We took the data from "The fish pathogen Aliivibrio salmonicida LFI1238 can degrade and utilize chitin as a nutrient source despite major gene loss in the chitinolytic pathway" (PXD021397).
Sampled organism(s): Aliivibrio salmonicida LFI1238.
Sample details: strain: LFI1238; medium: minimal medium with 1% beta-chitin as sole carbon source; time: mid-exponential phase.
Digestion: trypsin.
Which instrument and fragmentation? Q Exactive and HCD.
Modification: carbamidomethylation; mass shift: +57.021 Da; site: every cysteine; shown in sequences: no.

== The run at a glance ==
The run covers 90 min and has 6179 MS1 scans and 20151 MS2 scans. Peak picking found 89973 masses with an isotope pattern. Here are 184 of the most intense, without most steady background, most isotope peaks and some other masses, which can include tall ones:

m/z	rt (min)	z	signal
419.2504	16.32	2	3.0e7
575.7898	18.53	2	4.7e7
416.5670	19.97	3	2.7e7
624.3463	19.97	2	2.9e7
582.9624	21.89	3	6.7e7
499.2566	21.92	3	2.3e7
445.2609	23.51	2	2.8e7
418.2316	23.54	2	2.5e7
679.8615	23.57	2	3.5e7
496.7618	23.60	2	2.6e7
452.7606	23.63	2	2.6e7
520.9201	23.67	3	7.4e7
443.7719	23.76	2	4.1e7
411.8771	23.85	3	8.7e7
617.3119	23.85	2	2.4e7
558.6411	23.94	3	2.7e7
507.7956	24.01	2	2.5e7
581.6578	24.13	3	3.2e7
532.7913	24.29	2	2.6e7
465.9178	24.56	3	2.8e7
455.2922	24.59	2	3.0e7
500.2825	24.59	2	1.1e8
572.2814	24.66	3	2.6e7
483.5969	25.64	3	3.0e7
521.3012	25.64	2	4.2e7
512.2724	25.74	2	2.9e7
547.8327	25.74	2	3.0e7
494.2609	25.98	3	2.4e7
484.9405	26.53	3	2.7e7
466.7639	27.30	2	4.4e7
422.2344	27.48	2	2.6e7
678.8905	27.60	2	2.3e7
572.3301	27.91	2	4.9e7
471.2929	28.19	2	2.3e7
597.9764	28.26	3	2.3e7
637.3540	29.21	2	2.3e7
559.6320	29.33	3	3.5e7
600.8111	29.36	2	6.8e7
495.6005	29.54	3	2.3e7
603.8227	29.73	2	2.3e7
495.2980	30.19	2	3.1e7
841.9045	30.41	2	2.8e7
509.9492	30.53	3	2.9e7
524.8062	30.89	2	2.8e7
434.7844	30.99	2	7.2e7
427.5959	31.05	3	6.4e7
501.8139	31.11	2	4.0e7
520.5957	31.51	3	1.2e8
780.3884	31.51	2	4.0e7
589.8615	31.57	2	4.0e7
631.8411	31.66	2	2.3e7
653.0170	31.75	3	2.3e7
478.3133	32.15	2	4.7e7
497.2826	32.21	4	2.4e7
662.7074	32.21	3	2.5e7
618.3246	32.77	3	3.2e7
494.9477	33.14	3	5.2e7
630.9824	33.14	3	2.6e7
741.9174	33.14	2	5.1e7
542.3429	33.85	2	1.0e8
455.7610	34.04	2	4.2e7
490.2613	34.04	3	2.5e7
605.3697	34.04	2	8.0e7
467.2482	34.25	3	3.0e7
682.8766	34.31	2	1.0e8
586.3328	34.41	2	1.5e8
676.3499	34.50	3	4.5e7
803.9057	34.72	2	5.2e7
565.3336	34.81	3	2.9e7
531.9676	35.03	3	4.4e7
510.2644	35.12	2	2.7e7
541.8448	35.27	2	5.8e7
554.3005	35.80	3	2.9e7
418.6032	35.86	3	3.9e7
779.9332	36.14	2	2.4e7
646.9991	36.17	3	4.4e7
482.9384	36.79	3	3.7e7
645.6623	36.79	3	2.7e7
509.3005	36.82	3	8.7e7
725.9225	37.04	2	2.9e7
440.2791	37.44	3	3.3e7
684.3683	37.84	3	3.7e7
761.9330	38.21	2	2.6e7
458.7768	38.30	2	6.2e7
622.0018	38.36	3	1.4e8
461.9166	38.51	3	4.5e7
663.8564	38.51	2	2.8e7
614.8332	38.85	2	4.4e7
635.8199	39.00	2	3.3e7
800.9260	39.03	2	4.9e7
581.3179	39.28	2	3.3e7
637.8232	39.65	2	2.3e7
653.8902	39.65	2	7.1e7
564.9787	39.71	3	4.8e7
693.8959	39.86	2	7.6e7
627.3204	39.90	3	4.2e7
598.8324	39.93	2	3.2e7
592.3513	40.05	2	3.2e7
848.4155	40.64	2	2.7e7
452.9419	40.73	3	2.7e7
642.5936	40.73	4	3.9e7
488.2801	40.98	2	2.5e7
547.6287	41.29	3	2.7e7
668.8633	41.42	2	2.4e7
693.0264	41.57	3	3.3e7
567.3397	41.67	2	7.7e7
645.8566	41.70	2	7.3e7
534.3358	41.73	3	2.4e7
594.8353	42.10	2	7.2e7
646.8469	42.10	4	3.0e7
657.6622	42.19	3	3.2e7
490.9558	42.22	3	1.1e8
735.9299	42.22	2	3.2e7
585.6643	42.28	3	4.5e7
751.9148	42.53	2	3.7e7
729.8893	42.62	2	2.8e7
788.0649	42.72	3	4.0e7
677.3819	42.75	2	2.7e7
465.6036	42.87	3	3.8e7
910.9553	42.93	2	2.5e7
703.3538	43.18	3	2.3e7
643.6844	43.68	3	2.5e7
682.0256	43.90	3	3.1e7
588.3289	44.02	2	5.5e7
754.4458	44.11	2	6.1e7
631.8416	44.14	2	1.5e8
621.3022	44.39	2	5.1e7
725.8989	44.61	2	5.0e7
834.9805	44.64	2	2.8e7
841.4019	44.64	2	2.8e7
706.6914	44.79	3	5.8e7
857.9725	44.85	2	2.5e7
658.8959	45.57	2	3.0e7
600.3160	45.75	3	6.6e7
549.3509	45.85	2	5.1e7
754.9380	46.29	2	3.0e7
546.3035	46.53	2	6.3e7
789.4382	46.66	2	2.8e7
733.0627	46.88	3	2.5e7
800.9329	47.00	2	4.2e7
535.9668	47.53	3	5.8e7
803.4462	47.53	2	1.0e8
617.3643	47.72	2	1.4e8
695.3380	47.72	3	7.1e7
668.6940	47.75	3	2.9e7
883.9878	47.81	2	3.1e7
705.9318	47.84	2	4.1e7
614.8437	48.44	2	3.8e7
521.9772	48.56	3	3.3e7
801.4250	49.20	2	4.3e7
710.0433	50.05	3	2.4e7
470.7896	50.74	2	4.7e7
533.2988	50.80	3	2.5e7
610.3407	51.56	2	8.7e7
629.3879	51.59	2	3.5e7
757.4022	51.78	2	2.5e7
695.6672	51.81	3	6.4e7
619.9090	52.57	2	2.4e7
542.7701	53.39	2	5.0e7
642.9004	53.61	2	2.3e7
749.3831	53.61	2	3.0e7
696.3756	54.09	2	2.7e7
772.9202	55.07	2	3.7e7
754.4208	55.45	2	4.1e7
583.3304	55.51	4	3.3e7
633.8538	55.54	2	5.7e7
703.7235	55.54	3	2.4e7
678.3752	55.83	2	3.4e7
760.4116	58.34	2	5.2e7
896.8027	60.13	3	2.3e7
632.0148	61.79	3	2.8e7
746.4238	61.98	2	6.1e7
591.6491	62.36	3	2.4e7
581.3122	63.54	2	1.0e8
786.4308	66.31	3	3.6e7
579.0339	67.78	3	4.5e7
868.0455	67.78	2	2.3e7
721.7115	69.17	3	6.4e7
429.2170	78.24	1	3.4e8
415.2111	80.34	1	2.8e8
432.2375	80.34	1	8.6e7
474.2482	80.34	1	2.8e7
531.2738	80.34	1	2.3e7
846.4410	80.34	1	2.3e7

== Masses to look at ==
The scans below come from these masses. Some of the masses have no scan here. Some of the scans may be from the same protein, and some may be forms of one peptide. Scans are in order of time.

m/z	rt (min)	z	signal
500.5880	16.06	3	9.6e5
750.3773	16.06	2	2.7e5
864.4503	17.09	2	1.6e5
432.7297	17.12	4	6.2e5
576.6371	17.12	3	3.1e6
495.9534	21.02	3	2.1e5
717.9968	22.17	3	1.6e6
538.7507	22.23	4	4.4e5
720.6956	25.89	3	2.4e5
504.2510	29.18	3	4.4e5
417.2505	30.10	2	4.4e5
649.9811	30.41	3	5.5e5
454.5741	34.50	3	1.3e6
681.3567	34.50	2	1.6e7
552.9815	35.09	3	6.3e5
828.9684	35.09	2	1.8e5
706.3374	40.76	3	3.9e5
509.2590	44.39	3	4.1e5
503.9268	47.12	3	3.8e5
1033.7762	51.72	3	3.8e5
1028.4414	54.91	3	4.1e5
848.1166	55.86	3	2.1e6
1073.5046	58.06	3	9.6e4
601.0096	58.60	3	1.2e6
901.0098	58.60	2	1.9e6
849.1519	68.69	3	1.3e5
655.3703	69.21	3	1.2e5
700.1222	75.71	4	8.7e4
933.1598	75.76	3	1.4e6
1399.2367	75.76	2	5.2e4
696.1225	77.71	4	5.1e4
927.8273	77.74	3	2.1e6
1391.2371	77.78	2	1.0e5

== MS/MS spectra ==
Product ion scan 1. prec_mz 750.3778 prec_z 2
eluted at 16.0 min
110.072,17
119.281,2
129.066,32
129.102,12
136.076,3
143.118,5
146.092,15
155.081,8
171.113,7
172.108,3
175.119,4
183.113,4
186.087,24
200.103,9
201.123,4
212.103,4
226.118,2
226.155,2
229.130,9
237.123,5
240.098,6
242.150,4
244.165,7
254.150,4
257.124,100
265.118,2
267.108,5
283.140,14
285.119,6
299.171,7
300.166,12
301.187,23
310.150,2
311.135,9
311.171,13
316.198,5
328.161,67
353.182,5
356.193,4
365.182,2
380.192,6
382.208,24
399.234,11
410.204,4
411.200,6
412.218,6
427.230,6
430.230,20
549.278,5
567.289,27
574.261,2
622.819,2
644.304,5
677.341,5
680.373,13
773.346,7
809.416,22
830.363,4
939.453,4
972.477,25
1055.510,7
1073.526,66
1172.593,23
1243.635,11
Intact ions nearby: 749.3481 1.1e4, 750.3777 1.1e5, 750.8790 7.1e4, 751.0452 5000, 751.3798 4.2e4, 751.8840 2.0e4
Fragment matches:
- 244.165: y2 +PK
- 301.187: y3 +G
- 430.230: y4 +E
- 567.289: y5 +H
- 680.373: y6 +I
- 809.416: y7 +E
- 972.477: y8 +Y
- 1073.526: y9 +T
- 1172.593: y10 +V
- 1243.635: y11 +A
- 129.066: b2 +AG
- 257.124: b3 +Q
- 328.161: b4 +A
- 427.230: b5 +V
- 129.102: y1-H2O
- 226.155: y2-H2O
- 412.218: y4-H2O
- 549.278: y5-H2O
- 1055.510: y9-H2O
- 677.341: y12-H2O++
- 240.098: b3-NH3
- 310.150: b4-H2O
- 311.135: b4-NH3
- 410.204: b5-NH3
- 229.130: a3
- 300.166: a4
- 399.234: a5
- 143.118: AV-CO internal
- 155.081: GP internal
- 171.113: AV internal
- 172.108: QA-CO internal
- 183.113: VT-H2O internal
- 186.087: GQ internal
- 200.103: QA internal
- 201.123: VT internal
- 237.123: TY-CO internal
- 265.118: TY internal
- 267.108: HE internal
- 299.171: QAV internal
- 356.193: GQAV internal
- 380.192: EIH internal
- 110.072: immonium H
- 136.076: immonium Y
Plausible peptides:
#1 AGQAVTYEIHEGPK, probability 99%
Source protein: Cold shock-like protein CspD (cspD, B6EIX2)

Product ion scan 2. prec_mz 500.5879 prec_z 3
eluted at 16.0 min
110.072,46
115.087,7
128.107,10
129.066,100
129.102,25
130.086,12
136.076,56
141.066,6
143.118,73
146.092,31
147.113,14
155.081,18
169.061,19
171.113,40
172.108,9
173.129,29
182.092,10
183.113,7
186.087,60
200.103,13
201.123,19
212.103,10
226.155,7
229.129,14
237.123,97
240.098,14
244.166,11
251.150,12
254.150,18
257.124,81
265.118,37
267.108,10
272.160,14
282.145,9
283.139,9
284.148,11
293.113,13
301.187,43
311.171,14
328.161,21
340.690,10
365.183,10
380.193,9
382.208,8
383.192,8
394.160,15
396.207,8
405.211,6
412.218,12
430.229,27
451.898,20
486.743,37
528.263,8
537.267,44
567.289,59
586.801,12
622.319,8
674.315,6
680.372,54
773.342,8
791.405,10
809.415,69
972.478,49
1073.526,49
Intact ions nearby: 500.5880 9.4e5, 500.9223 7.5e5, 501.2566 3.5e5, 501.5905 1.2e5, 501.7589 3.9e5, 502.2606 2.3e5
The same neutral mass as scan 1, in a different charge state and at about the same time. Recurring here: scan 1's y2, y3, y4, y5, y6, y7, y8 and y9.
Fragment matches:
- 147.113: y1 +K
- 244.166: y2 +P
- 301.187: y3 +G
- 430.229: y4 +E
- 567.289: y5 +H
- 284.148: y5++
- 680.372: y6 +I
- 340.690: y6++
- 809.415: y7 +E
- 405.211: y7++
- 972.478: y8 +Y
- 486.743: y8++
- 1073.526: y9 +T
- 537.267: y9++
- 586.801: y10++ +V
- 622.319: y11++ +A
- 129.066: b2 +AG
- 257.124: b3 +Q
- 328.161: b4 +A
- 129.102: y1-H2O
- 130.086: y1-NH3
- 226.155: y2-H2O
- 412.218: y4-H2O
- 791.405: y7-H2O
- 396.207: y7-H2O++
- 528.263: y9-H2O++
- 240.098: b3-NH3
- 674.315: b7-NH3
- 229.129: a3
- 143.118: AV-CO internal
- 155.081: GP internal
- 171.113: AV internal
- 172.108: QA-CO internal
- 173.129: VT-CO internal
- 183.113: VT-H2O internal
- 186.087: GQ internal
- 200.103: QA internal
- 201.123: VT internal
- 237.123: TY-CO internal
- 251.150: IH internal
- 254.150: AVT-H2O internal
- 265.118: TY internal
- 267.108: HE internal
- 272.160: AVT internal
- 293.113: YE internal
- 380.193: EIH internal
- 394.160: TYE internal
- 110.072: immonium H
- 136.076: immonium Y
Plausible peptides:
#1 AGQAVTYEIHEGPK, probability 99%
Source protein: Cold shock-like protein CspD (cspD, B6EIX2)

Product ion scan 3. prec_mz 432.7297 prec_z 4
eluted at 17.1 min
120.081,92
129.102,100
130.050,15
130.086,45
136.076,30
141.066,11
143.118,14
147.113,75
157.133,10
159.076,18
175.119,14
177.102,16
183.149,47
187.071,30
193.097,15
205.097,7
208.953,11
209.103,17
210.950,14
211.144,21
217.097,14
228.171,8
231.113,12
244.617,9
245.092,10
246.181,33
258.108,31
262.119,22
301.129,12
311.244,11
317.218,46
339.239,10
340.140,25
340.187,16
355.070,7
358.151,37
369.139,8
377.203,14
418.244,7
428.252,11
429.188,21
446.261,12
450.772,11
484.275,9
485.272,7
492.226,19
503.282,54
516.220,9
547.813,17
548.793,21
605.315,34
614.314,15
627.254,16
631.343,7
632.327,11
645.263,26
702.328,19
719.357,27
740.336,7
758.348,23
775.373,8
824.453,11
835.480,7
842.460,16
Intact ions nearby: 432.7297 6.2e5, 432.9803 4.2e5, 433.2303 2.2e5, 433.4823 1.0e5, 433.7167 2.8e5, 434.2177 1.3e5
Fragment matches:
- 147.113: y1 +K
- 246.181: y2 +V
- 317.218: y3 +A
- 446.261: y4 +E
- 503.282: y5 +G
- 632.327: y6 +E
- 842.460: y8 +PL
- 358.151: b3 +GYH
- 429.188: b4 +A
- 516.220: b5 +S
- 645.263: b6 +E
- 758.348: b7 +I
- 548.793: b10++ +KPL
- 129.102: y1-H2O
- 130.086: y1-NH3
- 228.171: y2-H2O
- 428.252: y4-H2O
- 485.272: y5-H2O
- 614.314: y6-H2O
- 824.453: y8-H2O
- 340.140: b3-H2O
- 627.254: b6-H2O
- 740.336: b7-H2O
- 193.097: a2
- 141.066: AS-H2O internal
- 159.076: AS internal
- 183.149: PL-CO internal
- 187.071: EG internal
- 209.103: HA internal
- 211.144: PL internal
- 258.108: GEA internal
- 301.129: YH internal
- 339.239: IKP internal
- 340.187: PLE internal
- 136.076: immonium Y
Plausible peptides:
#1 GYHASEIKPLEGEAVK, probability 99%
Source protein: Cold shock-like protein CspD (cspD, B6EIX2)

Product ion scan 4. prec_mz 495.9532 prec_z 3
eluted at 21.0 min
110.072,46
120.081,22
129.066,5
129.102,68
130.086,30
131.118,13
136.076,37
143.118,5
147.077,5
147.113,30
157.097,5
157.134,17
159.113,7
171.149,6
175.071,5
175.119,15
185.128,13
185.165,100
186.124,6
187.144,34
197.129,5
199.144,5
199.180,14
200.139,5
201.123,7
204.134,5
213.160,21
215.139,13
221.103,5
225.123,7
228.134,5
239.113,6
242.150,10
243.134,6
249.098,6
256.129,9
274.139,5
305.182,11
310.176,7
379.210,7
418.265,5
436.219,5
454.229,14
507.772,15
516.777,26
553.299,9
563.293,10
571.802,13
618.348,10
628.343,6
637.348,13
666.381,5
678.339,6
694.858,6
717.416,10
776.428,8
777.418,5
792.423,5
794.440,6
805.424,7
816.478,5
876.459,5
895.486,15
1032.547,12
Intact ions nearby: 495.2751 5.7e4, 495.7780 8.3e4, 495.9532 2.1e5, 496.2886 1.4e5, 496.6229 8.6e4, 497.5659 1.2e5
Fragment matches:
- 147.113: y1 +K
- 310.176: y2 +Y
- 454.229: y4 +GS
- 553.299: y5 +V
- 666.381: y6 +L
- 794.440: y7 +Q
- 895.486: y8 +T
- 1032.547: y9 +H
- 516.777: y9++
- 637.348: y11++ +LQ
- 213.160: b2 +VI
- 129.102: y1-H2O
- 130.086: y1-NH3
- 147.077: y2-NH3++
- 436.219: y4-H2O
- 776.428: y7-H2O
- 777.418: y7-NH3
- 507.772: y9-H2O++
- 571.802: y10-H2O++
- 628.343: y11-H2O++
- 185.165: a2
- 157.097: VG internal
- 221.103: HT-H2O internal
- 239.113: HT internal
- 242.150: LQ internal
- 379.210: LQH internal
- 110.072: immonium H
- 136.076: immonium Y
Plausible peptides:
#1 VILQHTQLVGSYK, probability 99%
Source protein: CDP-diacylglycerol--serine O-phosphatidyltransferase (pssA, B6ENS6)

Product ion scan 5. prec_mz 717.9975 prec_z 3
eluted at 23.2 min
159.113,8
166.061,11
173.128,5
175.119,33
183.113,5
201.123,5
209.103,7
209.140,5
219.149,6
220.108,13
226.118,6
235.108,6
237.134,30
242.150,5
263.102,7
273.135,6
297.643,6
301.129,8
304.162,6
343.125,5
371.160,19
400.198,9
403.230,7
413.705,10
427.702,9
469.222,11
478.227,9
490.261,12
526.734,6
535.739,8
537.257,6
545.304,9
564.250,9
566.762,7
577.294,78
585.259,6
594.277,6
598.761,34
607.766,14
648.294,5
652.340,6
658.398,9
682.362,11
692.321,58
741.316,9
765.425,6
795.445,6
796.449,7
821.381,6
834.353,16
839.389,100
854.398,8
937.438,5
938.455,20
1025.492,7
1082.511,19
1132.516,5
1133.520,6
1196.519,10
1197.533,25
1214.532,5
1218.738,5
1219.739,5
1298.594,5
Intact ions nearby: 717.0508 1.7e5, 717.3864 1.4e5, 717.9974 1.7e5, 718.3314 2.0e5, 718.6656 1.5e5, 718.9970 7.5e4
Fragment matches:
- 175.119: y1 +R
- 304.162: y2 +E
- 403.230: y3 +V
- 490.261: y4 +S
- 577.294: y5 +S
- 692.321: y6 +D
- 839.389: y7 +F
- 938.455: y8 +V
- 1025.492: y9 +S
- 1082.511: y10 +G
- 1197.533: y11 +D
- 1298.594: y12 +T
- 237.134: b2 +VH
- 400.198: b3 +Y
- 537.257: b4 +H
- 594.277: b5 +G
- 297.643: b5++
- 741.316: b6 +M[+15.9949]
- 371.160: b6++
- 854.398: b7 +L
- 427.702: b7++
- 478.227: b8++ +T
- 535.739: b9++ +D
- 564.250: b10++ +G
- 1214.532: b11 +S
- 607.766: b11++
- 821.381: y7-H2O
- 937.438: b8-H2O
- 469.222: b8-H2O++
- 526.734: b9-H2O++
- 1196.519: b11-H2O
- 598.761: b11-H2O++
- 648.294: b12-H2O++
- 209.140: a2
- 263.102: FD internal
- 273.135: HY-CO internal
- 301.129: HY internal
Plausible peptides:
#1 VHYHGM[+15.9949]LTDGSVFDSSVER, probability 99%
Source protein: Peptidyl-prolyl cis-trans isomerase (fklB, B6ELM8)
Another precursor seems to contribute: YAHAGGYNPPLIVIHGNQVK (3+), giving b2 235.108, y5 545.304, y6 682.362, y7 795.445, b8 834.353

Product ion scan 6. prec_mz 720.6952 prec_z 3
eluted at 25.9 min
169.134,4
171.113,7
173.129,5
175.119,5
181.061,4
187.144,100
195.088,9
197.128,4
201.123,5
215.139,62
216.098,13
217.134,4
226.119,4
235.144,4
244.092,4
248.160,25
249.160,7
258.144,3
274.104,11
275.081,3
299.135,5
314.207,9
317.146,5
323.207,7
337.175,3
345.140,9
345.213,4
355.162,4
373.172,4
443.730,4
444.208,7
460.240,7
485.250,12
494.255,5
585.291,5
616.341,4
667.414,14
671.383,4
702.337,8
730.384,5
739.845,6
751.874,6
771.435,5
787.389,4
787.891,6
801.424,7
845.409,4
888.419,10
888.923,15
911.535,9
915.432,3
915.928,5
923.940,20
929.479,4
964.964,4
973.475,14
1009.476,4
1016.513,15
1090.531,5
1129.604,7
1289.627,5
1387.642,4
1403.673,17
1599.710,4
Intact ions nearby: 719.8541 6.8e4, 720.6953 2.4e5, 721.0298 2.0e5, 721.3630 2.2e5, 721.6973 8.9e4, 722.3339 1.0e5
Fragment matches:
- 248.160: y2 +TK
- 460.240: y4 +PD
- 616.341: y5 +R
- 730.384: y6 +N
- 801.424: y7 +A
- 929.479: y8 +Q
- 1016.513: y9 +S
- 1129.604: y10 +L
- 1289.627: y11 +C
- 1403.673: y12 +N
- 702.337: y12++
- 751.874: y13++ +V
- 787.389: y14++ +A
- 888.419: y16++ +SD
- 923.940: y17++ +A
- 973.475: y18++ +V
- 215.139: b2 +TL
- 314.207: b3 +V
- 915.432: y17-NH3++
- 964.964: y18-NH3++
- 197.128: b2-H2O
- 187.144: a2
- 171.113: VA internal
- 173.129: LS-CO internal
- 201.123: LS internal
- 216.098: SQ internal
- 258.144: VAS internal
- 274.104: ASD internal
- 275.081: NC internal
- 345.140: ASDA internal
- 373.172: VASD internal
- 787.891: y14++ isotope
- 888.923: y16++ isotope
- 915.928: y17-NH3++ isotope
Plausible peptides:
#1 TLVASDAVNCLSQANRPDTK, probability 99%
Source protein: CDP-diacylglycerol--serine O-phosphatidyltransferase (pssA, B6ENS6)

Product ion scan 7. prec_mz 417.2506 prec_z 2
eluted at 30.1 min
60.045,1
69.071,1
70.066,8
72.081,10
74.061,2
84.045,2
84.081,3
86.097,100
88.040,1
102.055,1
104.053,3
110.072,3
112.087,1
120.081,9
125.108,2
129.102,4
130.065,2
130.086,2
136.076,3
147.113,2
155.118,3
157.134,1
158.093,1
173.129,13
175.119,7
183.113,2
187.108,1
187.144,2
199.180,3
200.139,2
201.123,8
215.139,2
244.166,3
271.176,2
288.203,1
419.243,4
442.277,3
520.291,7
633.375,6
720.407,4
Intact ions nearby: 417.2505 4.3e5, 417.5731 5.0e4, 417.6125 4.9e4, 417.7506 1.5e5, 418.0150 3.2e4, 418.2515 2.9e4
Fragment matches:
- 175.119: y1 +R
- 288.203: y2 +I
- 419.243: y3 +M
- 520.291: y4 +T
- 633.375: y5 +L
- 720.407: y6 +S
- 201.123: b2 +LS
- 158.093: y1-NH3
- 271.176: y2-NH3
- 183.113: b2-H2O
- 173.129: a2
- 187.144: LT-CO internal
- 215.139: LT internal
- 60.045: immonium S
- 74.061: immonium T
- 86.097: immonium L/I
- 104.053: immonium M
- 112.087: immonium R-NH3
Plausible peptides:
#1 LSLTMIR, probability 99%
Source protein: DNA-binding protein (VSAL_I1284, B6EK19)

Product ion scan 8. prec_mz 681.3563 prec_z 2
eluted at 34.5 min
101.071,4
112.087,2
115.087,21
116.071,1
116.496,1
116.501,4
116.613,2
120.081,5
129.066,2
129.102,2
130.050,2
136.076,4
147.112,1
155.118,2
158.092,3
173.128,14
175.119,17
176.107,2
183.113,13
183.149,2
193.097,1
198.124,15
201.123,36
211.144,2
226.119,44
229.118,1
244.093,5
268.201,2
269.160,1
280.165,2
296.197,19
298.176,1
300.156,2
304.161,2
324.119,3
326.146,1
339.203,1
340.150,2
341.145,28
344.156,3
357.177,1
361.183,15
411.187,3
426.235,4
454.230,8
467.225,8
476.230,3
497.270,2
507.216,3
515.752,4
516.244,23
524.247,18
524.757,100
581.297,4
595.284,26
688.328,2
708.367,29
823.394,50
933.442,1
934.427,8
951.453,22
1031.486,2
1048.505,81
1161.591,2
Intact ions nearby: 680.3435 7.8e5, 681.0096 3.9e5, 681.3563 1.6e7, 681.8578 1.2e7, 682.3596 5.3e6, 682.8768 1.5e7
Fragment matches:
- 175.119: y1 +R
- 304.161: y2 +E
- 361.183: y3 +G
- 524.247: y4 +Y
- 595.284: y5 +A
- 708.367: y6 +L
- 823.394: y7 +D
- 951.453: y8 +Q
- 476.230: y8++
- 1048.505: y9 +P
- 524.757: y9++
- 1161.591: y10 +I
- 581.297: y10++
- 201.123: b2 +LS
- 158.092: y1-NH3
- 344.156: y3-NH3
- 507.216: y4-NH3
- 933.442: y8-H2O
- 934.427: y8-NH3
- 467.225: y8-H2O++
- 1031.486: y9-NH3
- 515.752: y9-H2O++
- 516.244: y9-NH3++
- 183.113: b2-H2O
- 296.197: b3-H2O
- 173.128: a2
- 183.149: IP-CO internal
- 198.124: PQ-CO internal
- 211.144: IP internal
- 226.119: PQ internal
- 229.118: DL internal
- 244.093: QD internal
- 280.165: SIP-H2O internal
- 298.176: SIP internal
- 300.156: DLA internal
- 339.203: IPQ internal
- 341.145: PQD internal
- 357.177: QDL internal
- 426.235: SIPQ internal
- 454.230: IPQD internal
- 688.328: PQDLAY internal
- 101.071: immonium Q
- 112.087: immonium R-NH3
- 136.076: immonium Y
Plausible peptides:
#1 LSIPQDLAYGER, probability 99%
Source protein: Peptidyl-prolyl cis-trans isomerase (fklB, B6ELM8)

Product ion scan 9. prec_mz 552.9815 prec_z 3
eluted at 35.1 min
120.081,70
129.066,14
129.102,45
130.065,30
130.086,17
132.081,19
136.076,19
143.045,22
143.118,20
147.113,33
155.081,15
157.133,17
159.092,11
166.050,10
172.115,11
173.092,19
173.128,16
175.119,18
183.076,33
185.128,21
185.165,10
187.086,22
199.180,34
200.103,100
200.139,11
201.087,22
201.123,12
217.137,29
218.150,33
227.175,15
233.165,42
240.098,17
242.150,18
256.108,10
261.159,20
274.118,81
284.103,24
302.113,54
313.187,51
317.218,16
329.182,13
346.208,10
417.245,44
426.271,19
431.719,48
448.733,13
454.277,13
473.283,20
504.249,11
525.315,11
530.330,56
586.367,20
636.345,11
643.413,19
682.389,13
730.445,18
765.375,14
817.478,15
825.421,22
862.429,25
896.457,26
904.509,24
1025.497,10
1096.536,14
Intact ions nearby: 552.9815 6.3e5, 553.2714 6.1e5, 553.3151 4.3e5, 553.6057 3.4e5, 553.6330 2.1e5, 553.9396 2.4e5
Fragment matches:
- 147.113: y1 +K
- 218.150: y2 +A
- 346.208: y3 +Q
- 417.245: y4 +A
- 530.330: y5 +L
- 643.413: y6 +I
- 730.445: y7 +S
- 817.478: y8 +S
- 904.509: y9 +S
- 200.103: b2 +AQ
- 313.187: b3 +I
- 426.271: b4 +L
- 682.389: b6 +QQ
- 129.102: y1-H2O
- 130.086: y1-NH3
- 200.139: y2-H2O
- 201.123: y2-NH3
- 329.182: y3-NH3
- 183.076: b2-NH3
Plausible peptides:
#1 AQILQQASSSILAQAK, probability 99%
Source protein: Flagellin (flaC, B6EJE9)
Another precursor seems to contribute: DWFLAEAGDQAHVAK (3+), giving b2 302.113, y3 317.218, y4 454.277, y5 525.315, y8 825.421, y9 896.457, y10 1025.497, y11 1096.536

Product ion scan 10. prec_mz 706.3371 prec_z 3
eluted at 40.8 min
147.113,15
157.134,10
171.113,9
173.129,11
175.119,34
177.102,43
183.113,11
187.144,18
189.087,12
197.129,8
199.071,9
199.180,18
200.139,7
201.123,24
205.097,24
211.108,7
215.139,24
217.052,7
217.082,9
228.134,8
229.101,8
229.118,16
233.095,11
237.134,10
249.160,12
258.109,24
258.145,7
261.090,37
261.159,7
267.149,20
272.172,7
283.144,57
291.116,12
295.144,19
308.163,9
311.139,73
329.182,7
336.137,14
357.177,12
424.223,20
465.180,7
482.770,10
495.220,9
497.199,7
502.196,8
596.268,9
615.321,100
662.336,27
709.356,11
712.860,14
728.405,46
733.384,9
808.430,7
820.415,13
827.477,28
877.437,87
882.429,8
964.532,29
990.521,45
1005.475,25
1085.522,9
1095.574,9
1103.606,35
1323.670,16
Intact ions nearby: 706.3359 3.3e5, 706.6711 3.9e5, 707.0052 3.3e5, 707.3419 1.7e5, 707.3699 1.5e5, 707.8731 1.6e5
Fragment matches: -
Plausible peptides: not identified

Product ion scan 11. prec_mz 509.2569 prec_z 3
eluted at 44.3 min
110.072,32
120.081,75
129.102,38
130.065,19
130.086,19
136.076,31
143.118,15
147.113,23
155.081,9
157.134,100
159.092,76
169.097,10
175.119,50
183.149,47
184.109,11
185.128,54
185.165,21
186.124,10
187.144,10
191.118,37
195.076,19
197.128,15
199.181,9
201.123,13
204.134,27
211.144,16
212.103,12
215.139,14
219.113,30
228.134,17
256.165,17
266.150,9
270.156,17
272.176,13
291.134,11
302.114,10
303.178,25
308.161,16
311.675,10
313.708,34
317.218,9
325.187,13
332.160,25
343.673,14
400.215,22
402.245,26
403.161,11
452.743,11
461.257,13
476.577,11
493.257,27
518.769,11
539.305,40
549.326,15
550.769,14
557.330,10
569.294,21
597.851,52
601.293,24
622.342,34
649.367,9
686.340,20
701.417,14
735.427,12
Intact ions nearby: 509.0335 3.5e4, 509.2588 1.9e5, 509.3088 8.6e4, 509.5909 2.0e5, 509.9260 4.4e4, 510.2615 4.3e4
Fragment matches:
- 175.119: y1 +R
- 303.178: y2 +Q
- 402.245: y3 +V
- 539.305: y4 +H
- 270.156: y4++
- 686.340: y5 +M[+15.9949]
- 343.673: y5++
- 400.215: y6++ +L
- 493.257: y7++ +W
- 550.769: y8++ +D
- 601.293: y9++ +T
- 212.103: b2 +NP
- 325.187: b3 +I
- 622.342: y5-CH4SO
- 311.675: y5-CH4SO++
- 735.427: y6-CH4SO
- 461.257: y7-CH4SO++
- 518.769: y8-CH4SO++
- 569.294: y9-CH4SO++
- 195.076: b2-NH3
- 308.161: b3-NH3
- 184.109: a2
- 403.161: TDW internal
- 110.072: immonium H
- 159.092: immonium W
Plausible peptides:
#1 NPITDWLM[+15.9949]HVQR, probability 99%
Source protein: Lipid A biosynthesis acyltransferase (lpxM, B6EIJ0)

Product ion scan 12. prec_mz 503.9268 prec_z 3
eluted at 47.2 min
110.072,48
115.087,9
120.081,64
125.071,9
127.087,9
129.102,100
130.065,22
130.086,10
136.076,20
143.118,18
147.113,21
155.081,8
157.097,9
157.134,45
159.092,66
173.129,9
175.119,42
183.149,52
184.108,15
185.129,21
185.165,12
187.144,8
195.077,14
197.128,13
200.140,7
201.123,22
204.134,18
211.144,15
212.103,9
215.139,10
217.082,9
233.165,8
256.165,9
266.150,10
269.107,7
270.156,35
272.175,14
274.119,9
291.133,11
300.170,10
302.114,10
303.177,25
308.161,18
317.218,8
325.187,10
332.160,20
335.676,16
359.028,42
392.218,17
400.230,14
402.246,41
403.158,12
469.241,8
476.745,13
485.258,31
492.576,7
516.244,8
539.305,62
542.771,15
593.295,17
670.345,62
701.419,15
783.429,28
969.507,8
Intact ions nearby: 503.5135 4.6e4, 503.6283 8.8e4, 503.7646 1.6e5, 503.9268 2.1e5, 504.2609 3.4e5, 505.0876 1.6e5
Compared with scan 11, this peptide measures about 15.99 Da lighter. The peaks in common include that scan's b2, b3, y1, y2, y3, y4 and y4++. Shifted by that mass, divided by the ion's charge: that scan's y5 to 670.345, y5++ to 335.676, y6++ to 392.218, y7++ to 485.258, y8++ to 542.771.
Fragment matches:
- 175.119: y1 +R
- 303.177: y2 +Q
- 402.246: y3 +V
- 539.305: y4 +H
- 270.156: y4++
- 670.345: y5 +M
- 335.676: y5++
- 783.429: y6 +L
- 392.218: y6++
- 969.507: y7 +W
- 485.258: y7++
- 542.771: y8++ +D
- 593.295: y9++ +T
- 212.103: b2 +NP
- 325.187: b3 +I
- 476.745: y7-NH3++
- 195.077: b2-NH3
- 308.161: b3-NH3
- 184.108: a2
- 183.149: PI-CO internal
- 187.144: IT-CO internal
- 197.128: IT-H2O internal
- 211.144: PI internal
- 215.139: IT internal
- 217.082: TD internal
- 269.107: MH internal
- 272.175: WL-CO internal
- 274.119: DW-CO internal
- 300.170: WL internal
- 302.114: DW internal
- 403.158: TDW internal
- 516.244: ITDW internal
- 110.072: immonium H
- 159.092: immonium W
Plausible peptides:
#1 NPITDWLMHVQR, probability 99%
Source protein: Lipid A biosynthesis acyltransferase (lpxM, B6EIJ0)

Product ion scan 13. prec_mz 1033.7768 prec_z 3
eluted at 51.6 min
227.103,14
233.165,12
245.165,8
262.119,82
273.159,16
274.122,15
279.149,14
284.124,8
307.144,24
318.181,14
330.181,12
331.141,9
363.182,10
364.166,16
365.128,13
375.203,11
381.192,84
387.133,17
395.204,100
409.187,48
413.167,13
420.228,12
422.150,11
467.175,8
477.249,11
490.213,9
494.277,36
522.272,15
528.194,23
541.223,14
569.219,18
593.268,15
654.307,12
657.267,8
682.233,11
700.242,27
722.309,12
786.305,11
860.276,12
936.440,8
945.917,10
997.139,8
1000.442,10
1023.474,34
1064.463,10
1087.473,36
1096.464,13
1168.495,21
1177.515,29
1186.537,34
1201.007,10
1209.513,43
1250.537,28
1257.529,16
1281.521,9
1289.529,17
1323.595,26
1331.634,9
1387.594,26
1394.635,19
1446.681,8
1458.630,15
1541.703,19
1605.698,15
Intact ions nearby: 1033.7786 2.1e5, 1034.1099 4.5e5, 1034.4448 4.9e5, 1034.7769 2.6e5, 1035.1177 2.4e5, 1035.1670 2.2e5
Fragment matches:
- 395.204: y3 +GYR
- 657.267: y5 +M[+15.9949]D
- 786.305: y6 +E
- 1000.442: y8 +TI
- 1087.473: y9 +S
- 1250.537: y10 +Y
- 1387.594: y11 +H
- 1458.630: y12 +A
- 1605.698: y13 +F
- 945.917: y16++ +GDI
- 1096.464: y19++ +GED
- 1209.513: y21++ +PE
- 1289.529: y22++ +C
- 262.119: b3 +GFG
- 409.187: b4 +F
- 522.272: b5 +I
- 593.268: y5-CH4SO
- 722.309: y6-CH4SO
- 936.440: y8-CH4SO
- 1023.474: y9-CH4SO
- 1186.537: y10-CH4SO
- 1323.595: y11-CH4SO
- 1394.635: y12-CH4SO
- 1541.703: y13-CH4SO
- 1064.463: y19-CH4SO++
- 1177.515: y21-CH4SO++
- 1201.007: y21-NH3++
- 1257.529: y22-CH4SO++
- 381.192: a4
- 494.277: a5
- 284.124: PEG internal
- 318.181: GFI internal
- 387.133: CPE internal
- 413.167: PEGE internal
- 528.194: PEGED internal
Plausible peptides:
#1 GFGFICPEGEDGDIFAHYSTIEM[+15.9949]DGYR, probability 99%
Source protein: Cold shock-like protein CspD (cspD, B6EIX2)

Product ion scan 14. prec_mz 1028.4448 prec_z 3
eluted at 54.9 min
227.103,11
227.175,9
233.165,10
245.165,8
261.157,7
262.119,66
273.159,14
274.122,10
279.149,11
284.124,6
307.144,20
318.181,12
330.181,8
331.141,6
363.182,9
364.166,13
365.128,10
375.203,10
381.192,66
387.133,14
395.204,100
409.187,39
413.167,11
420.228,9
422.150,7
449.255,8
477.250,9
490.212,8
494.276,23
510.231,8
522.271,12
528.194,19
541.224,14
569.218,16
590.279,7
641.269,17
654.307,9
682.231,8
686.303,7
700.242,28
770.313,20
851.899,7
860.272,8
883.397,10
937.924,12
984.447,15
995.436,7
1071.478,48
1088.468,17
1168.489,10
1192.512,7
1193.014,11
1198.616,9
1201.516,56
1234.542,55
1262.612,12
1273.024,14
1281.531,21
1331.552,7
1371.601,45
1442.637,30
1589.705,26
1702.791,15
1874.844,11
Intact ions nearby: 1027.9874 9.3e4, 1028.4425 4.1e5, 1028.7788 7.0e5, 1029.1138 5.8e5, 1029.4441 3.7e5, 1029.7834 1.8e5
Against scan 13, the neutral mass is about 16.00 Da lighter. Shared peaks include scan 13's b3, b4, b5 and y3. Moved by the same mass: scan 13's y5 to 641.269, y6 to 770.313, y8 to 984.447, y9 to 1071.478, y10 to 1234.542.
Fragment matches:
- 395.204: y3 +GYR
- 510.231: y4 +D
- 641.269: y5 +M
- 770.313: y6 +E
- 883.397: y7 +I
- 984.447: y8 +T
- 1071.478: y9 +S
- 1234.542: y10 +Y
- 1371.601: y11 +H
- 686.303: y11++
- 1442.637: y12 +A
- 1589.705: y13 +F
- 1702.791: y14 +I
- 851.899: y14++
- 1874.844: y16 +GD
- 937.924: y16++
- 995.436: y17++ +D
- 1088.468: y19++ +GE
- 1201.516: y21++ +PE
- 1281.531: y22++ +C
- 262.119: b3 +GFG
- 409.187: b4 +F
- 522.271: b5 +I
- 1192.512: y21-H2O++
- 1273.024: y22-NH3++
- 381.192: a4
- 494.276: a5
- 227.103: PE internal
- 274.122: IC internal
- 284.124: PEG internal
- 318.181: GFI internal
- 387.133: CPE internal
- 413.167: PEGE internal
- 528.194: PEGED internal
- 1193.014: y21-H2O++ isotope
Plausible peptides:
#1 GFGFICPEGEDGDIFAHYSTIEMDGYR, probability 99%
Source protein: Cold shock-like protein CspD (cspD, B6EIX2)

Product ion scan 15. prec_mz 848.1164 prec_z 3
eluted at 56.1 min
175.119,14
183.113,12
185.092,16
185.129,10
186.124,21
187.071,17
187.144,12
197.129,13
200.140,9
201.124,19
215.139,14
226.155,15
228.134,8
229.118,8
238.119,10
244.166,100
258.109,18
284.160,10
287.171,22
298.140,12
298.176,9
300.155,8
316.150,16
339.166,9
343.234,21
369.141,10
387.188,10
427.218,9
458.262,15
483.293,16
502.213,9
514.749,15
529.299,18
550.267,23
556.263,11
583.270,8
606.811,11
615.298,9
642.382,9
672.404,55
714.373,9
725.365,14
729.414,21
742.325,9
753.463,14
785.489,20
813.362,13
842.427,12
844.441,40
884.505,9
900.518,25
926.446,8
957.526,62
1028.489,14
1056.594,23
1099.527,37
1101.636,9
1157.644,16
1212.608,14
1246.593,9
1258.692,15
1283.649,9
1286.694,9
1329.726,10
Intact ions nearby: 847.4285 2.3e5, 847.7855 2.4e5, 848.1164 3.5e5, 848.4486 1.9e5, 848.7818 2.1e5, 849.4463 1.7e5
Fragment matches:
- 244.166: y2 +PK
- 343.234: y3 +V
- 458.262: y4 +D
- 529.299: y5 +A
- 642.382: y6 +I
- 729.414: y7 +S
- 844.441: y8 +D
- 957.526: y9 +L
- 1056.594: y10 +V
- 1157.644: y11 +T
- 1258.692: y12 +T
- 1329.726: y13 +A
- 287.171: b3 +TGK
- 483.293: b5 +PV
- 842.427: b8 +TEE
- 1028.489: b10 +GE
- 514.749: b10++
- 1099.527: b11 +A
- 550.267: b11++
- 1212.608: b12 +L
- 606.811: b12++
- 1283.649: b13 +A
- 226.155: y2-H2O
- 284.160: b6-NH3++
- 183.113: VT-H2O internal
- 185.129: AL internal
- 186.124: GK internal
- 187.071: EG internal
- 197.129: PV internal
- 201.124: VT internal
- 229.118: LD internal
- 258.109: GEA internal
- 298.140: LDS-H2O internal
- 298.176: PVT internal
- 300.155: IAD internal
- 316.150: LDS internal
- 387.188: DSIA internal
- 427.218: PVTE internal
- 556.263: PVTEE internal
Plausible peptides:
#1 TGKPVTEEGEALATTVLDSIADVPK with an M+1 precursor, probability 90%
Source protein: D,D-heptose 1,7-bisphosphate phosphatase (gmhB, B6EHZ1)

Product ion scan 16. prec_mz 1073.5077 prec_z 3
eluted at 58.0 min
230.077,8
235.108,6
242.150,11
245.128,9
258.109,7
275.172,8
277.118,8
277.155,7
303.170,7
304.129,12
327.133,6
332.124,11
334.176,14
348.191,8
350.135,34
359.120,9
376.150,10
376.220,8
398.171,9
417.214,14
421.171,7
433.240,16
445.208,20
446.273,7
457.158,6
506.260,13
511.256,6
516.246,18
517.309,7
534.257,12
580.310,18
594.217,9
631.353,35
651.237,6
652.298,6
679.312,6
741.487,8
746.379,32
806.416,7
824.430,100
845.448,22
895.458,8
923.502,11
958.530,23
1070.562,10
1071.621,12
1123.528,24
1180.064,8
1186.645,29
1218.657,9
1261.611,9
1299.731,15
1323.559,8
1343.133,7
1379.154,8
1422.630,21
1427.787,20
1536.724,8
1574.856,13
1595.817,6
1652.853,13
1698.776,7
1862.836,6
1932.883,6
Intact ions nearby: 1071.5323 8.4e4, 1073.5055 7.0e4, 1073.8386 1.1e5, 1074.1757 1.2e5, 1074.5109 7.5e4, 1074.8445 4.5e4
Fragment matches:
- 275.172: y2 +QK
- 376.220: y3 +T
- 433.240: y4 +G
- 580.310: y5 +F
- 824.430: y7 +PF
- 923.502: y8 +V
- 1070.562: y9 +F
- 1595.817: y14
- 1652.853: y15 +G
- 895.458: y16++ +H
- 1123.528: y20++
- 1180.064: y21++ +L
- 1261.611: y22++ +Y
- 1343.133: y23++ +Y
- 350.135: b3 +EGY
- 534.257: b5 +LA
- 1536.724: b27++
- 806.416: y7-H2O
- 332.124: b3-H2O
- 445.208: b4-H2O
- 516.246: b5-H2O
- 679.312: b6-H2O
- 506.260: a5
- 235.108: AY internal
- 245.128: PF internal
- 277.155: YL internal
- 327.133: YY internal
- 334.176: GYL internal
- 348.191: YLA internal
- 398.171: AYY internal
- 457.158: PDED internal
- 511.256: YLAY internal
- 594.217: PDEDH internal
- 651.237: PDEDHG internal
Plausible peptides:
#1 EGYLAYYLPDEDHGPQNSVFVPFFGTQK, probability 99%
Source protein: Lipid A biosynthesis acyltransferase (lpxM, B6EIJ0)

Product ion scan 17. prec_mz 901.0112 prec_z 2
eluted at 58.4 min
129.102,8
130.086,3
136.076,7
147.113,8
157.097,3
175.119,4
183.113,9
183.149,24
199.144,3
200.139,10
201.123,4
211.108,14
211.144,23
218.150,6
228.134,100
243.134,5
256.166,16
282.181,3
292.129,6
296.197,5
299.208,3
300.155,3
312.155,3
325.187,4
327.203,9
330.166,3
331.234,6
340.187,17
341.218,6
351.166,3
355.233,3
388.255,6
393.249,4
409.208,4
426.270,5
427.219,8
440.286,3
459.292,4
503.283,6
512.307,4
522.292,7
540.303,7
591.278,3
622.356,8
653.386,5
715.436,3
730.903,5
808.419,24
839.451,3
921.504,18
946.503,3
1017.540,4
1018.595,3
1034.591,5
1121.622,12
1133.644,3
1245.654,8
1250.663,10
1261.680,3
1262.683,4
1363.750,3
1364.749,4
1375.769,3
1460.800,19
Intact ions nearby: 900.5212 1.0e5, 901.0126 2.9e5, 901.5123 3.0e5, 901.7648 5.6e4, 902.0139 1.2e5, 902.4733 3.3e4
Fragment matches:
- 147.113: y1 +K
- 218.150: y2 +A
- 331.234: y3 +L
- 459.292: y4 +Q
- 622.356: y5 +Y
- 808.419: y7 +GE
- 921.504: y8 +I
- 1034.591: y9 +L
- 1121.622: y10 +S
- 1250.663: y11 +E
- 1363.750: y12 +L
- 1460.800: y13 +P
- 730.903: y13++
- 228.134: b2 +LN
- 341.218: b3 +I
- 129.102: y1-H2O
- 130.086: y1-NH3
- 201.123: y2-NH3
- 211.108: b2-NH3
- 200.139: a2
- 183.149: IP-CO internal
- 211.144: IP internal
- 243.134: LE internal
- 292.129: YQ internal
- 300.155: IGE internal
- 312.155: LES-H2O internal
- 325.187: NIP internal
- 330.166: LES internal
- 340.187: PLE internal
- 427.219: PLES internal
- 540.303: PLESL internal
- 653.386: PLESLI internal
- 136.076: immonium Y
- 1364.749: y12 isotope
Plausible peptides:
#1 LNIPLESLIGEYQLAK, probability 99%
Source protein: DNA-binding protein (VSAL_I1284, B6EK19)
Another precursor seems to contribute: GVVVAIENGFVLVDAGLK (2+), giving b2 157.097, b3 256.166, b4 355.233, y4 388.255, b5 426.270, y5 503.283, y7 715.436, y10 1018.595, y12 1261.680

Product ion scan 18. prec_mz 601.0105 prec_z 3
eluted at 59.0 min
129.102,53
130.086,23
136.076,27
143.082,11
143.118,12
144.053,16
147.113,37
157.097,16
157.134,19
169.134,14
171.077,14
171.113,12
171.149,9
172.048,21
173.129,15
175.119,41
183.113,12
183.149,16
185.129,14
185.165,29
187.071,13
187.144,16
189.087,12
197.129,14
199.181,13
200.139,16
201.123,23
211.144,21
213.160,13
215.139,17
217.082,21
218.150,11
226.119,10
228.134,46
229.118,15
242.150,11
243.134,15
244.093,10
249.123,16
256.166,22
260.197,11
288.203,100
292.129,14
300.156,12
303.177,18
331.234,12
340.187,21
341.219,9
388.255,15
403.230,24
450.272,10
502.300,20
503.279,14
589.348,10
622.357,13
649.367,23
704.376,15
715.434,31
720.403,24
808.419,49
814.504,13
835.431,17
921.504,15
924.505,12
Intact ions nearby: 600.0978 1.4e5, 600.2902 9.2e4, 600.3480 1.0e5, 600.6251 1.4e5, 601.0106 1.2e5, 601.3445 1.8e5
The same neutral mass as scan 17, in a different charge state. Recurring here: scan 17's b2, b3, y1, y2, y3, y5, y7 and y8.
Fragment matches:
- 147.113: y1 +K
- 218.150: y2 +A
- 331.234: y3 +L
- 622.357: y5 +YQ
- 808.419: y7 +GE
- 921.504: y8 +I
- 228.134: b2 +LN
- 341.219: b3 +I
- 129.102: y1-H2O
- 130.086: y1-NH3
- 201.123: y2-NH3
- 200.139: a2
- 300.156: IGE internal
- 340.187: PLE internal
- 136.076: immonium Y
Plausible peptides:
#1 LNIPLESLIGEYQLAK, probability 99%
Source protein: DNA-binding protein (VSAL_I1284, B6EK19)

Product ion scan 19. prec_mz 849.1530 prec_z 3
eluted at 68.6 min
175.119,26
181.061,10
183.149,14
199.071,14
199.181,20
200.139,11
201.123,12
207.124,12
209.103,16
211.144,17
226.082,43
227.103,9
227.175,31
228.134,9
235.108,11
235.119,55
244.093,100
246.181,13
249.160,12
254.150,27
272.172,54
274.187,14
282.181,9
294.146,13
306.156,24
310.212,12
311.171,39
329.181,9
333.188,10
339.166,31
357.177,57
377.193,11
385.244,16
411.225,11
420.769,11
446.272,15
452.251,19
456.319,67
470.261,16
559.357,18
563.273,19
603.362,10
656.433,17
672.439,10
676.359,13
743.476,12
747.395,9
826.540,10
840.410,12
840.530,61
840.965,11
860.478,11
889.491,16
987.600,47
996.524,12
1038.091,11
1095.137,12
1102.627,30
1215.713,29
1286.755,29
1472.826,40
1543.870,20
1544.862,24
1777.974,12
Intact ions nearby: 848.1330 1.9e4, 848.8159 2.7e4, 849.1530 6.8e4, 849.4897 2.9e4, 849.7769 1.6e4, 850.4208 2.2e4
Fragment matches:
- 175.119: y1 +R
- 333.188: y3 +AS
- 446.272: y4 +L
- 559.357: y5 +L
- 672.439: y6 +I
- 743.476: y7 +A
- 840.530: y8 +P
- 420.769: y8++
- 987.600: y9 +F
- 1102.627: y10 +D
- 1215.713: y11 +I
- 1286.755: y12 +A
- 1472.826: y13 +W
- 1543.870: y14 +A
- 840.965: y15++ +H
- 1777.974: y16 +P
- 889.491: y16++
- 1038.091: y19++ +ILA
- 244.093: b2 +EN
- 357.177: b3 +I
- 470.261: b4 +I
- 226.082: b2-H2O
- 339.166: b3-H2O
- 452.251: b4-H2O
- 329.181: a3
- 199.181: II-CO internal
- 200.139: NI-CO internal
- 207.124: PH-CO internal
- 209.103: HA internal
- 227.175: II internal
- 228.134: NI internal
- 235.119: PH internal
- 282.181: LAP internal
- 306.156: APH internal
- 377.193: APHA internal
- 385.244: LLAS internal
- 563.273: PHAWA internal
- 676.359: PHAWAI internal
- 1544.862: y14 isotope
Plausible peptides:
#1 ENIIILAPHAWAIDFPAILLASR with an M+1 precursor, probability 99%
Source protein: Lipid A biosynthesis acyltransferase (lpxM, B6EIJ0)

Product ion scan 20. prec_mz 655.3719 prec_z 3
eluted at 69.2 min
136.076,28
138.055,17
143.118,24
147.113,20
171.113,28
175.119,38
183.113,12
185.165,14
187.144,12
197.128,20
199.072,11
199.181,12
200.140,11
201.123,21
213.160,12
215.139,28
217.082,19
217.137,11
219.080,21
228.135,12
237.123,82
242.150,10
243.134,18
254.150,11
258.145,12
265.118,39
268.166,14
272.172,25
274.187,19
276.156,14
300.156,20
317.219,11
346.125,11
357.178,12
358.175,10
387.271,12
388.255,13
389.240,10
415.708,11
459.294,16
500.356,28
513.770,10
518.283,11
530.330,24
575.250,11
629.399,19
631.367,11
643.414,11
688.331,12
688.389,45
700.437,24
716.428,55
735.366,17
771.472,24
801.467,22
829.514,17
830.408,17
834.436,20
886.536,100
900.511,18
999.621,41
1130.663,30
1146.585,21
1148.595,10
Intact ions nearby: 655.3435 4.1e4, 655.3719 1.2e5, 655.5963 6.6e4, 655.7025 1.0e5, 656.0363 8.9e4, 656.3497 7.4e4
Fragment matches:
- 175.119: y1 +R
- 274.187: y2 +V
- 387.271: y3 +L
- 500.356: y4 +L
- 629.399: y5 +E
- 716.428: y6 +S
- 829.514: y7 +L
- 886.536: y8 +G
- 999.621: y9 +L
- 1130.663: y10 +M
- 265.118: b2 +TY
- 735.366: b7
- 834.436: b8 +V
- 237.123: a2
- 143.118: LG-CO internal
- 171.113: LG internal
- 185.165: LV-CO internal
- 187.144: IT-CO internal
- 197.128: IT-H2O internal
- 199.072: SE-H2O internal
- 200.140: QV-CO internal
- 213.160: LV internal
- 215.139: IT internal
- 217.082: SE internal
- 228.135: QV internal
- 243.134: EL internal
- 358.175: TGAQ internal
- 136.076: immonium Y
Plausible peptides:
#1 TYITGAQVMLGLSELLVR, probability 90%
Source protein: Lipid A biosynthesis acyltransferase (lpxM, B6EIJ0)
Another precursor seems to contribute: ISGYMLESALEAGLAAAGLK (3+), giving y1 147.113, b2 201.123, b3 258.145, y3 317.219, y4 388.255, y5 459.294, y6 530.330, y7 643.414, y8 700.437, y9 771.472, y10 900.511

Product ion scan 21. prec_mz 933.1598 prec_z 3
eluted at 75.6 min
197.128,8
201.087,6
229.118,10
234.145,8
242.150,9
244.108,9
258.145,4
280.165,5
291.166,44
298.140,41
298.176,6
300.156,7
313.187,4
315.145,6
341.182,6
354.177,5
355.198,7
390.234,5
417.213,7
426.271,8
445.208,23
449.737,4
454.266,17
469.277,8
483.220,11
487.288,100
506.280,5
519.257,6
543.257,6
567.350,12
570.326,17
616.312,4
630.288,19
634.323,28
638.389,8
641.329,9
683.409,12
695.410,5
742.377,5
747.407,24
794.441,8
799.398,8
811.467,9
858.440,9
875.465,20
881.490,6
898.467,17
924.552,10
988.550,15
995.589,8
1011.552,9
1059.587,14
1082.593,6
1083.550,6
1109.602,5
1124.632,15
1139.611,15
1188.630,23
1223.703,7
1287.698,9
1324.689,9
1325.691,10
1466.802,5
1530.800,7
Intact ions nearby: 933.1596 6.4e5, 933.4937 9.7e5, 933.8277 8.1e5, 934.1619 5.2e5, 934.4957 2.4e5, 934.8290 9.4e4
Fragment matches:
- 234.145: y2 +SK
- 291.166: y3 +G
- 390.234: y4 +V
- 487.288: y5 +P
- 634.323: y6 +M[+15.9949]
- 747.407: y7 +L
- 875.465: y8 +Q
- 988.550: y9 +L
- 1059.587: y10 +A
- 1188.630: y11 +E
- 1287.698: y12 +V
- 1530.800: y14 +GW
- 354.177: b4
- 483.220: b5 +E
- 630.288: b6 +F
- 1083.550: b11
- 1324.689: b14 +IAG
- 469.277: y5-H2O
- 570.326: y6-CH4SO
- 616.312: y6-H2O
- 683.409: y7-CH4SO
- 811.467: y8-CH4SO
- 858.440: y8-NH3
- 924.552: y9-CH4SO
- 995.589: y10-CH4SO
- 1124.632: y11-CH4SO
- 1223.703: y12-CH4SO
- 1466.802: y14-CH4SO
- 197.128: PV internal
- 201.087: AE internal
- 229.118: VE internal
- 242.150: LQ internal
- 244.108: GW internal
- 258.145: VTG internal
- 280.165: PVT-H2O internal
- 298.140: PAE internal
- 298.176: PVT internal
- 300.156: VEA internal
- 313.187: ALQ internal
- 315.145: AGW internal
- 341.182: PVGS internal
- 355.198: PVTG internal
- 426.271: ALQL internal
- 445.208: PAEF internal
- 454.266: PVTGV internal
- 567.350: PVTGVI internal
- 641.329: PAEFPV internal
- 1325.691: b14 isotope
Plausible peptides:
#1 GQPAEFPVTGVIAGWVEALQLM[+15.9949]PVGSK, probability 99%
Source protein: Peptidyl-prolyl cis-trans isomerase (fklB, B6ELM8)

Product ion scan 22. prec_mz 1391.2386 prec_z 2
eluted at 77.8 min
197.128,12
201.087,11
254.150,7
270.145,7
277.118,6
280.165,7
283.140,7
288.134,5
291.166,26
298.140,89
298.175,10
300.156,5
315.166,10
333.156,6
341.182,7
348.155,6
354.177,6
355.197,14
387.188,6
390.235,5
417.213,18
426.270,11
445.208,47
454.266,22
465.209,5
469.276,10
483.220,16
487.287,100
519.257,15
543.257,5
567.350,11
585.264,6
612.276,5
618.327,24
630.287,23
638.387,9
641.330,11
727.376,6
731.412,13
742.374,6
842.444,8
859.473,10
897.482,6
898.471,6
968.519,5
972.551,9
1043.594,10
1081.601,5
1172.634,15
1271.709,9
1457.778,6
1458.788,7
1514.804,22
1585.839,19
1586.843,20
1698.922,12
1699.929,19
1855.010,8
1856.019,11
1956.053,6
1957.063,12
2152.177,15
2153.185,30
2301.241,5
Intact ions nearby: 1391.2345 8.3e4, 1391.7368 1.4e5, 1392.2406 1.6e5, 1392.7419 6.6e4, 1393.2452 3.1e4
Relative to scan 21, the neutral mass is about 15.99 Da lighter. The peaks in common include that scan's b4, b5, b6, y3, y4 and y5. Shifted by that mass: scan 21's y6 to 618.327, y7 to 731.412, y8 to 859.473, y9 to 972.551, y10 to 1043.594.
Fragment matches:
- 291.166: y3 +GSK
- 390.235: y4 +V
- 487.287: y5 +P
- 618.327: y6 +M
- 731.412: y7 +L
- 859.473: y8 +Q
- 972.551: y9 +L
- 1043.594: y10 +A
- 1172.634: y11 +E
- 1271.709: y12 +V
- 1457.778: y13 +W
- 1514.804: y14 +G
- 1585.839: y15 +A
- 1698.922: y16 +I
- 1855.010: y18 +GV
- 1956.053: y19 +T
- 2152.177: y21 +PV
- 283.140: b3 +GQP
- 354.177: b4 +A
- 483.220: b5 +E
- 630.287: b6 +F
- 469.276: y5-H2O
- 842.444: y8-NH3
- 465.209: b5-H2O
- 612.276: b6-H2O
- 197.128: PV internal
- 201.087: AE internal
- 254.150: PVG internal
- 277.118: EF internal
- 280.165: PVT-H2O internal
- 298.140: PAE internal
- 298.175: PVT internal
- 300.156: VEA internal
- 341.182: PVGS internal
- 348.155: AEF internal
- 355.197: PVTG internal
- 426.270: ALQL internal
- 445.208: PAEF internal
- 454.266: PVTGV internal
- 567.350: PVTGVI internal
- 641.330: PAEFPV internal
- 1458.788: y13 isotope
- 1586.843: y15 isotope
- 1699.929: y16 isotope
- 1856.019: y18 isotope
- 1957.063: y19 isotope
- 2153.185: y21 isotope
Plausible peptides:
#1 GQPAEFPVTGVIAGWVEALQLMPVGSK, probability 99%
Source protein: Peptidyl-prolyl cis-trans isomerase (fklB, B6ELM8)

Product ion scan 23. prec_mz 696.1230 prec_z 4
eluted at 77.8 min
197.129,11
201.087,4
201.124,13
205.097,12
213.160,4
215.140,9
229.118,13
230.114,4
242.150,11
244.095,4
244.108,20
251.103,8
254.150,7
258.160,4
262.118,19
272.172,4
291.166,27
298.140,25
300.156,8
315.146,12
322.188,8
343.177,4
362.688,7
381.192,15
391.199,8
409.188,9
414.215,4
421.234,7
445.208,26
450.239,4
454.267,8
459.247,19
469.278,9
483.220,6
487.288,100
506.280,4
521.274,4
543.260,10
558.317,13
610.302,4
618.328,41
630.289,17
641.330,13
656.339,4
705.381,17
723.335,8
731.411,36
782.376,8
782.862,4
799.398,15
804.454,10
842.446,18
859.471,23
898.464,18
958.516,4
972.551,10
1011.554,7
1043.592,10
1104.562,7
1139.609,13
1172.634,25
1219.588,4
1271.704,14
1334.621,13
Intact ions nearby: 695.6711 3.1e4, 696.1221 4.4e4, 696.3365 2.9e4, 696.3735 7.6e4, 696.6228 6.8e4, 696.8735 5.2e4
Same neutral mass as scan 22, in a different charge state and at about the same time. Shared peaks include scan 22's y5, y6, y7, y8, y9, y10, y11 and y12.
Fragment matches:
- 291.166: y3 +GSK
- 487.288: y5 +PV
- 618.328: y6 +M
- 731.411: y7 +L
- 859.471: y8 +Q
- 972.551: y9 +L
- 1043.592: y10 +A
- 1172.634: y11 +E
- 1271.704: y12 +V
- 483.220: b5
- 630.289: b6 +F
- 469.278: y5-H2O
- 842.446: y8-NH3
- 421.234: y8-H2O++
- 197.129: PV internal
- 201.087: AE internal
- 201.124: VT internal
- 213.160: VI internal
- 229.118: VE internal
- 242.150: LQ internal
- 244.108: GW internal
- 254.150: PVG internal
- 298.140: PAE internal
- 300.156: VEA internal
- 315.146: AGW internal
- 343.177: GWV internal
- 414.215: AGWV internal
- 445.208: PAEF internal
- 454.267: PVTGV internal
- 641.330: PAEFPV internal
Plausible peptides:
#1 GQPAEFPVTGVIAGWVEALQLMPVGSK, probability 90%
Source protein: Peptidyl-prolyl cis-trans isomerase (fklB, B6ELM8)

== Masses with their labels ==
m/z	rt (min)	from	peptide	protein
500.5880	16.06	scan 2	AGQAVTYEIHEGPK	cspD
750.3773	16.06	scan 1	AGQAVTYEIHEGPK	cspD
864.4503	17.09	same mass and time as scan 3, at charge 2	GYHASEIKPLEGEAVK	cspD
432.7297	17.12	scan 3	GYHASEIKPLEGEAVK	cspD
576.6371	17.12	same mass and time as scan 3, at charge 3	GYHASEIKPLEGEAVK	cspD
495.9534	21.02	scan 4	VILQHTQLVGSYK	pssA
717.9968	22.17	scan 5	VHYHGM[+15.9949]LTDGSVFDSSVER	fklB
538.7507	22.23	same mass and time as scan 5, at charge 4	VHYHGM[+15.9949]LTDGSVFDSSVER	fklB
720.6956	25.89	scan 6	TLVASDAVNCLSQANRPDTK	pssA
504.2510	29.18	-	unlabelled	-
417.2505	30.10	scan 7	LSLTMIR	DNA-binding protein (B6EK19)
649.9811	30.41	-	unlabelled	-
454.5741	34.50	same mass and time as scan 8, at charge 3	LSIPQDLAYGER	fklB
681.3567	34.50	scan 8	LSIPQDLAYGER	fklB
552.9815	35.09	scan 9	AQILQQASSSILAQAK	flaC
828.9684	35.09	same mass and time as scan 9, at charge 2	AQILQQASSSILAQAK	flaC
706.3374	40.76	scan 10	unlabelled	-
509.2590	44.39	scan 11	NPITDWLM[+15.9949]HVQR	lpxM
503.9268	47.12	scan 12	NPITDWLMHVQR	lpxM
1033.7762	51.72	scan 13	GFGFICPEGEDGDIFAHYSTIEM[+15.9949]DGYR	cspD
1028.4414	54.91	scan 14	GFGFICPEGEDGDIFAHYSTIEMDGYR	cspD
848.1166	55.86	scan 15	TGKPVTEEGEALATTVLDSIADVPK with an M+1 precursor	gmhB
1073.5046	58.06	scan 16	EGYLAYYLPDEDHGPQNSVFVPFFGTQK	lpxM
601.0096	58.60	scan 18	LNIPLESLIGEYQLAK	DNA-binding protein (B6EK19)
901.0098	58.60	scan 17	LNIPLESLIGEYQLAK	DNA-binding protein (B6EK19)
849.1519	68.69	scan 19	ENIIILAPHAWAIDFPAILLASR with an M+1 precursor	lpxM
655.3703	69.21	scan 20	TYITGAQVMLGLSELLVR	lpxM
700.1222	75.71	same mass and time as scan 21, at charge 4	GQPAEFPVTGVIAGWVEALQLM[+15.9949]PVGSK	fklB
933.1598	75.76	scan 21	GQPAEFPVTGVIAGWVEALQLM[+15.9949]PVGSK	fklB
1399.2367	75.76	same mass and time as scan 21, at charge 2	GQPAEFPVTGVIAGWVEALQLM[+15.9949]PVGSK	fklB
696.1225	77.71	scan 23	GQPAEFPVTGVIAGWVEALQLMPVGSK	fklB
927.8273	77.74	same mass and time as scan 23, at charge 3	GQPAEFPVTGVIAGWVEALQLMPVGSK	fklB
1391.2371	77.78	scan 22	GQPAEFPVTGVIAGWVEALQLMPVGSK	fklB

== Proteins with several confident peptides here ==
- Scans 1, 2, 3, 13 and 14: 3 peptides of Cold shock-like protein CspD (cspD, B6EIX2). These scans cover residues 14-40 and 44-73 of its 73 residues.
- Scans 4 and 6: 2 peptides of CDP-diacylglycerol--serine O-phosphatidyltransferase (pssA, B6ENS6). These scans cover residues 187-206 and 406-418 of its 450 residues.
- Scans 5, 8, 21, 22 and 23: 3 peptides of Peptidyl-prolyl cis-trans isomerase (fklB, B6ELM8). These scans cover residues 125-170 and 173-184 of its 206 residues.
- Scans 7, 17 and 18: 2 peptides of DNA-binding protein (VSAL_I1284, B6EK19). These scans cover residues 98-104 and 110-125 of its 125 residues.
- Scans 11, 12, 16, 19 and 20: 4 peptides of Lipid A biosynthesis acyltransferase (lpxM, B6EIJ0). These scans cover residues 89-106, 131-153, 166-177 and 200-227 of its 313 residues.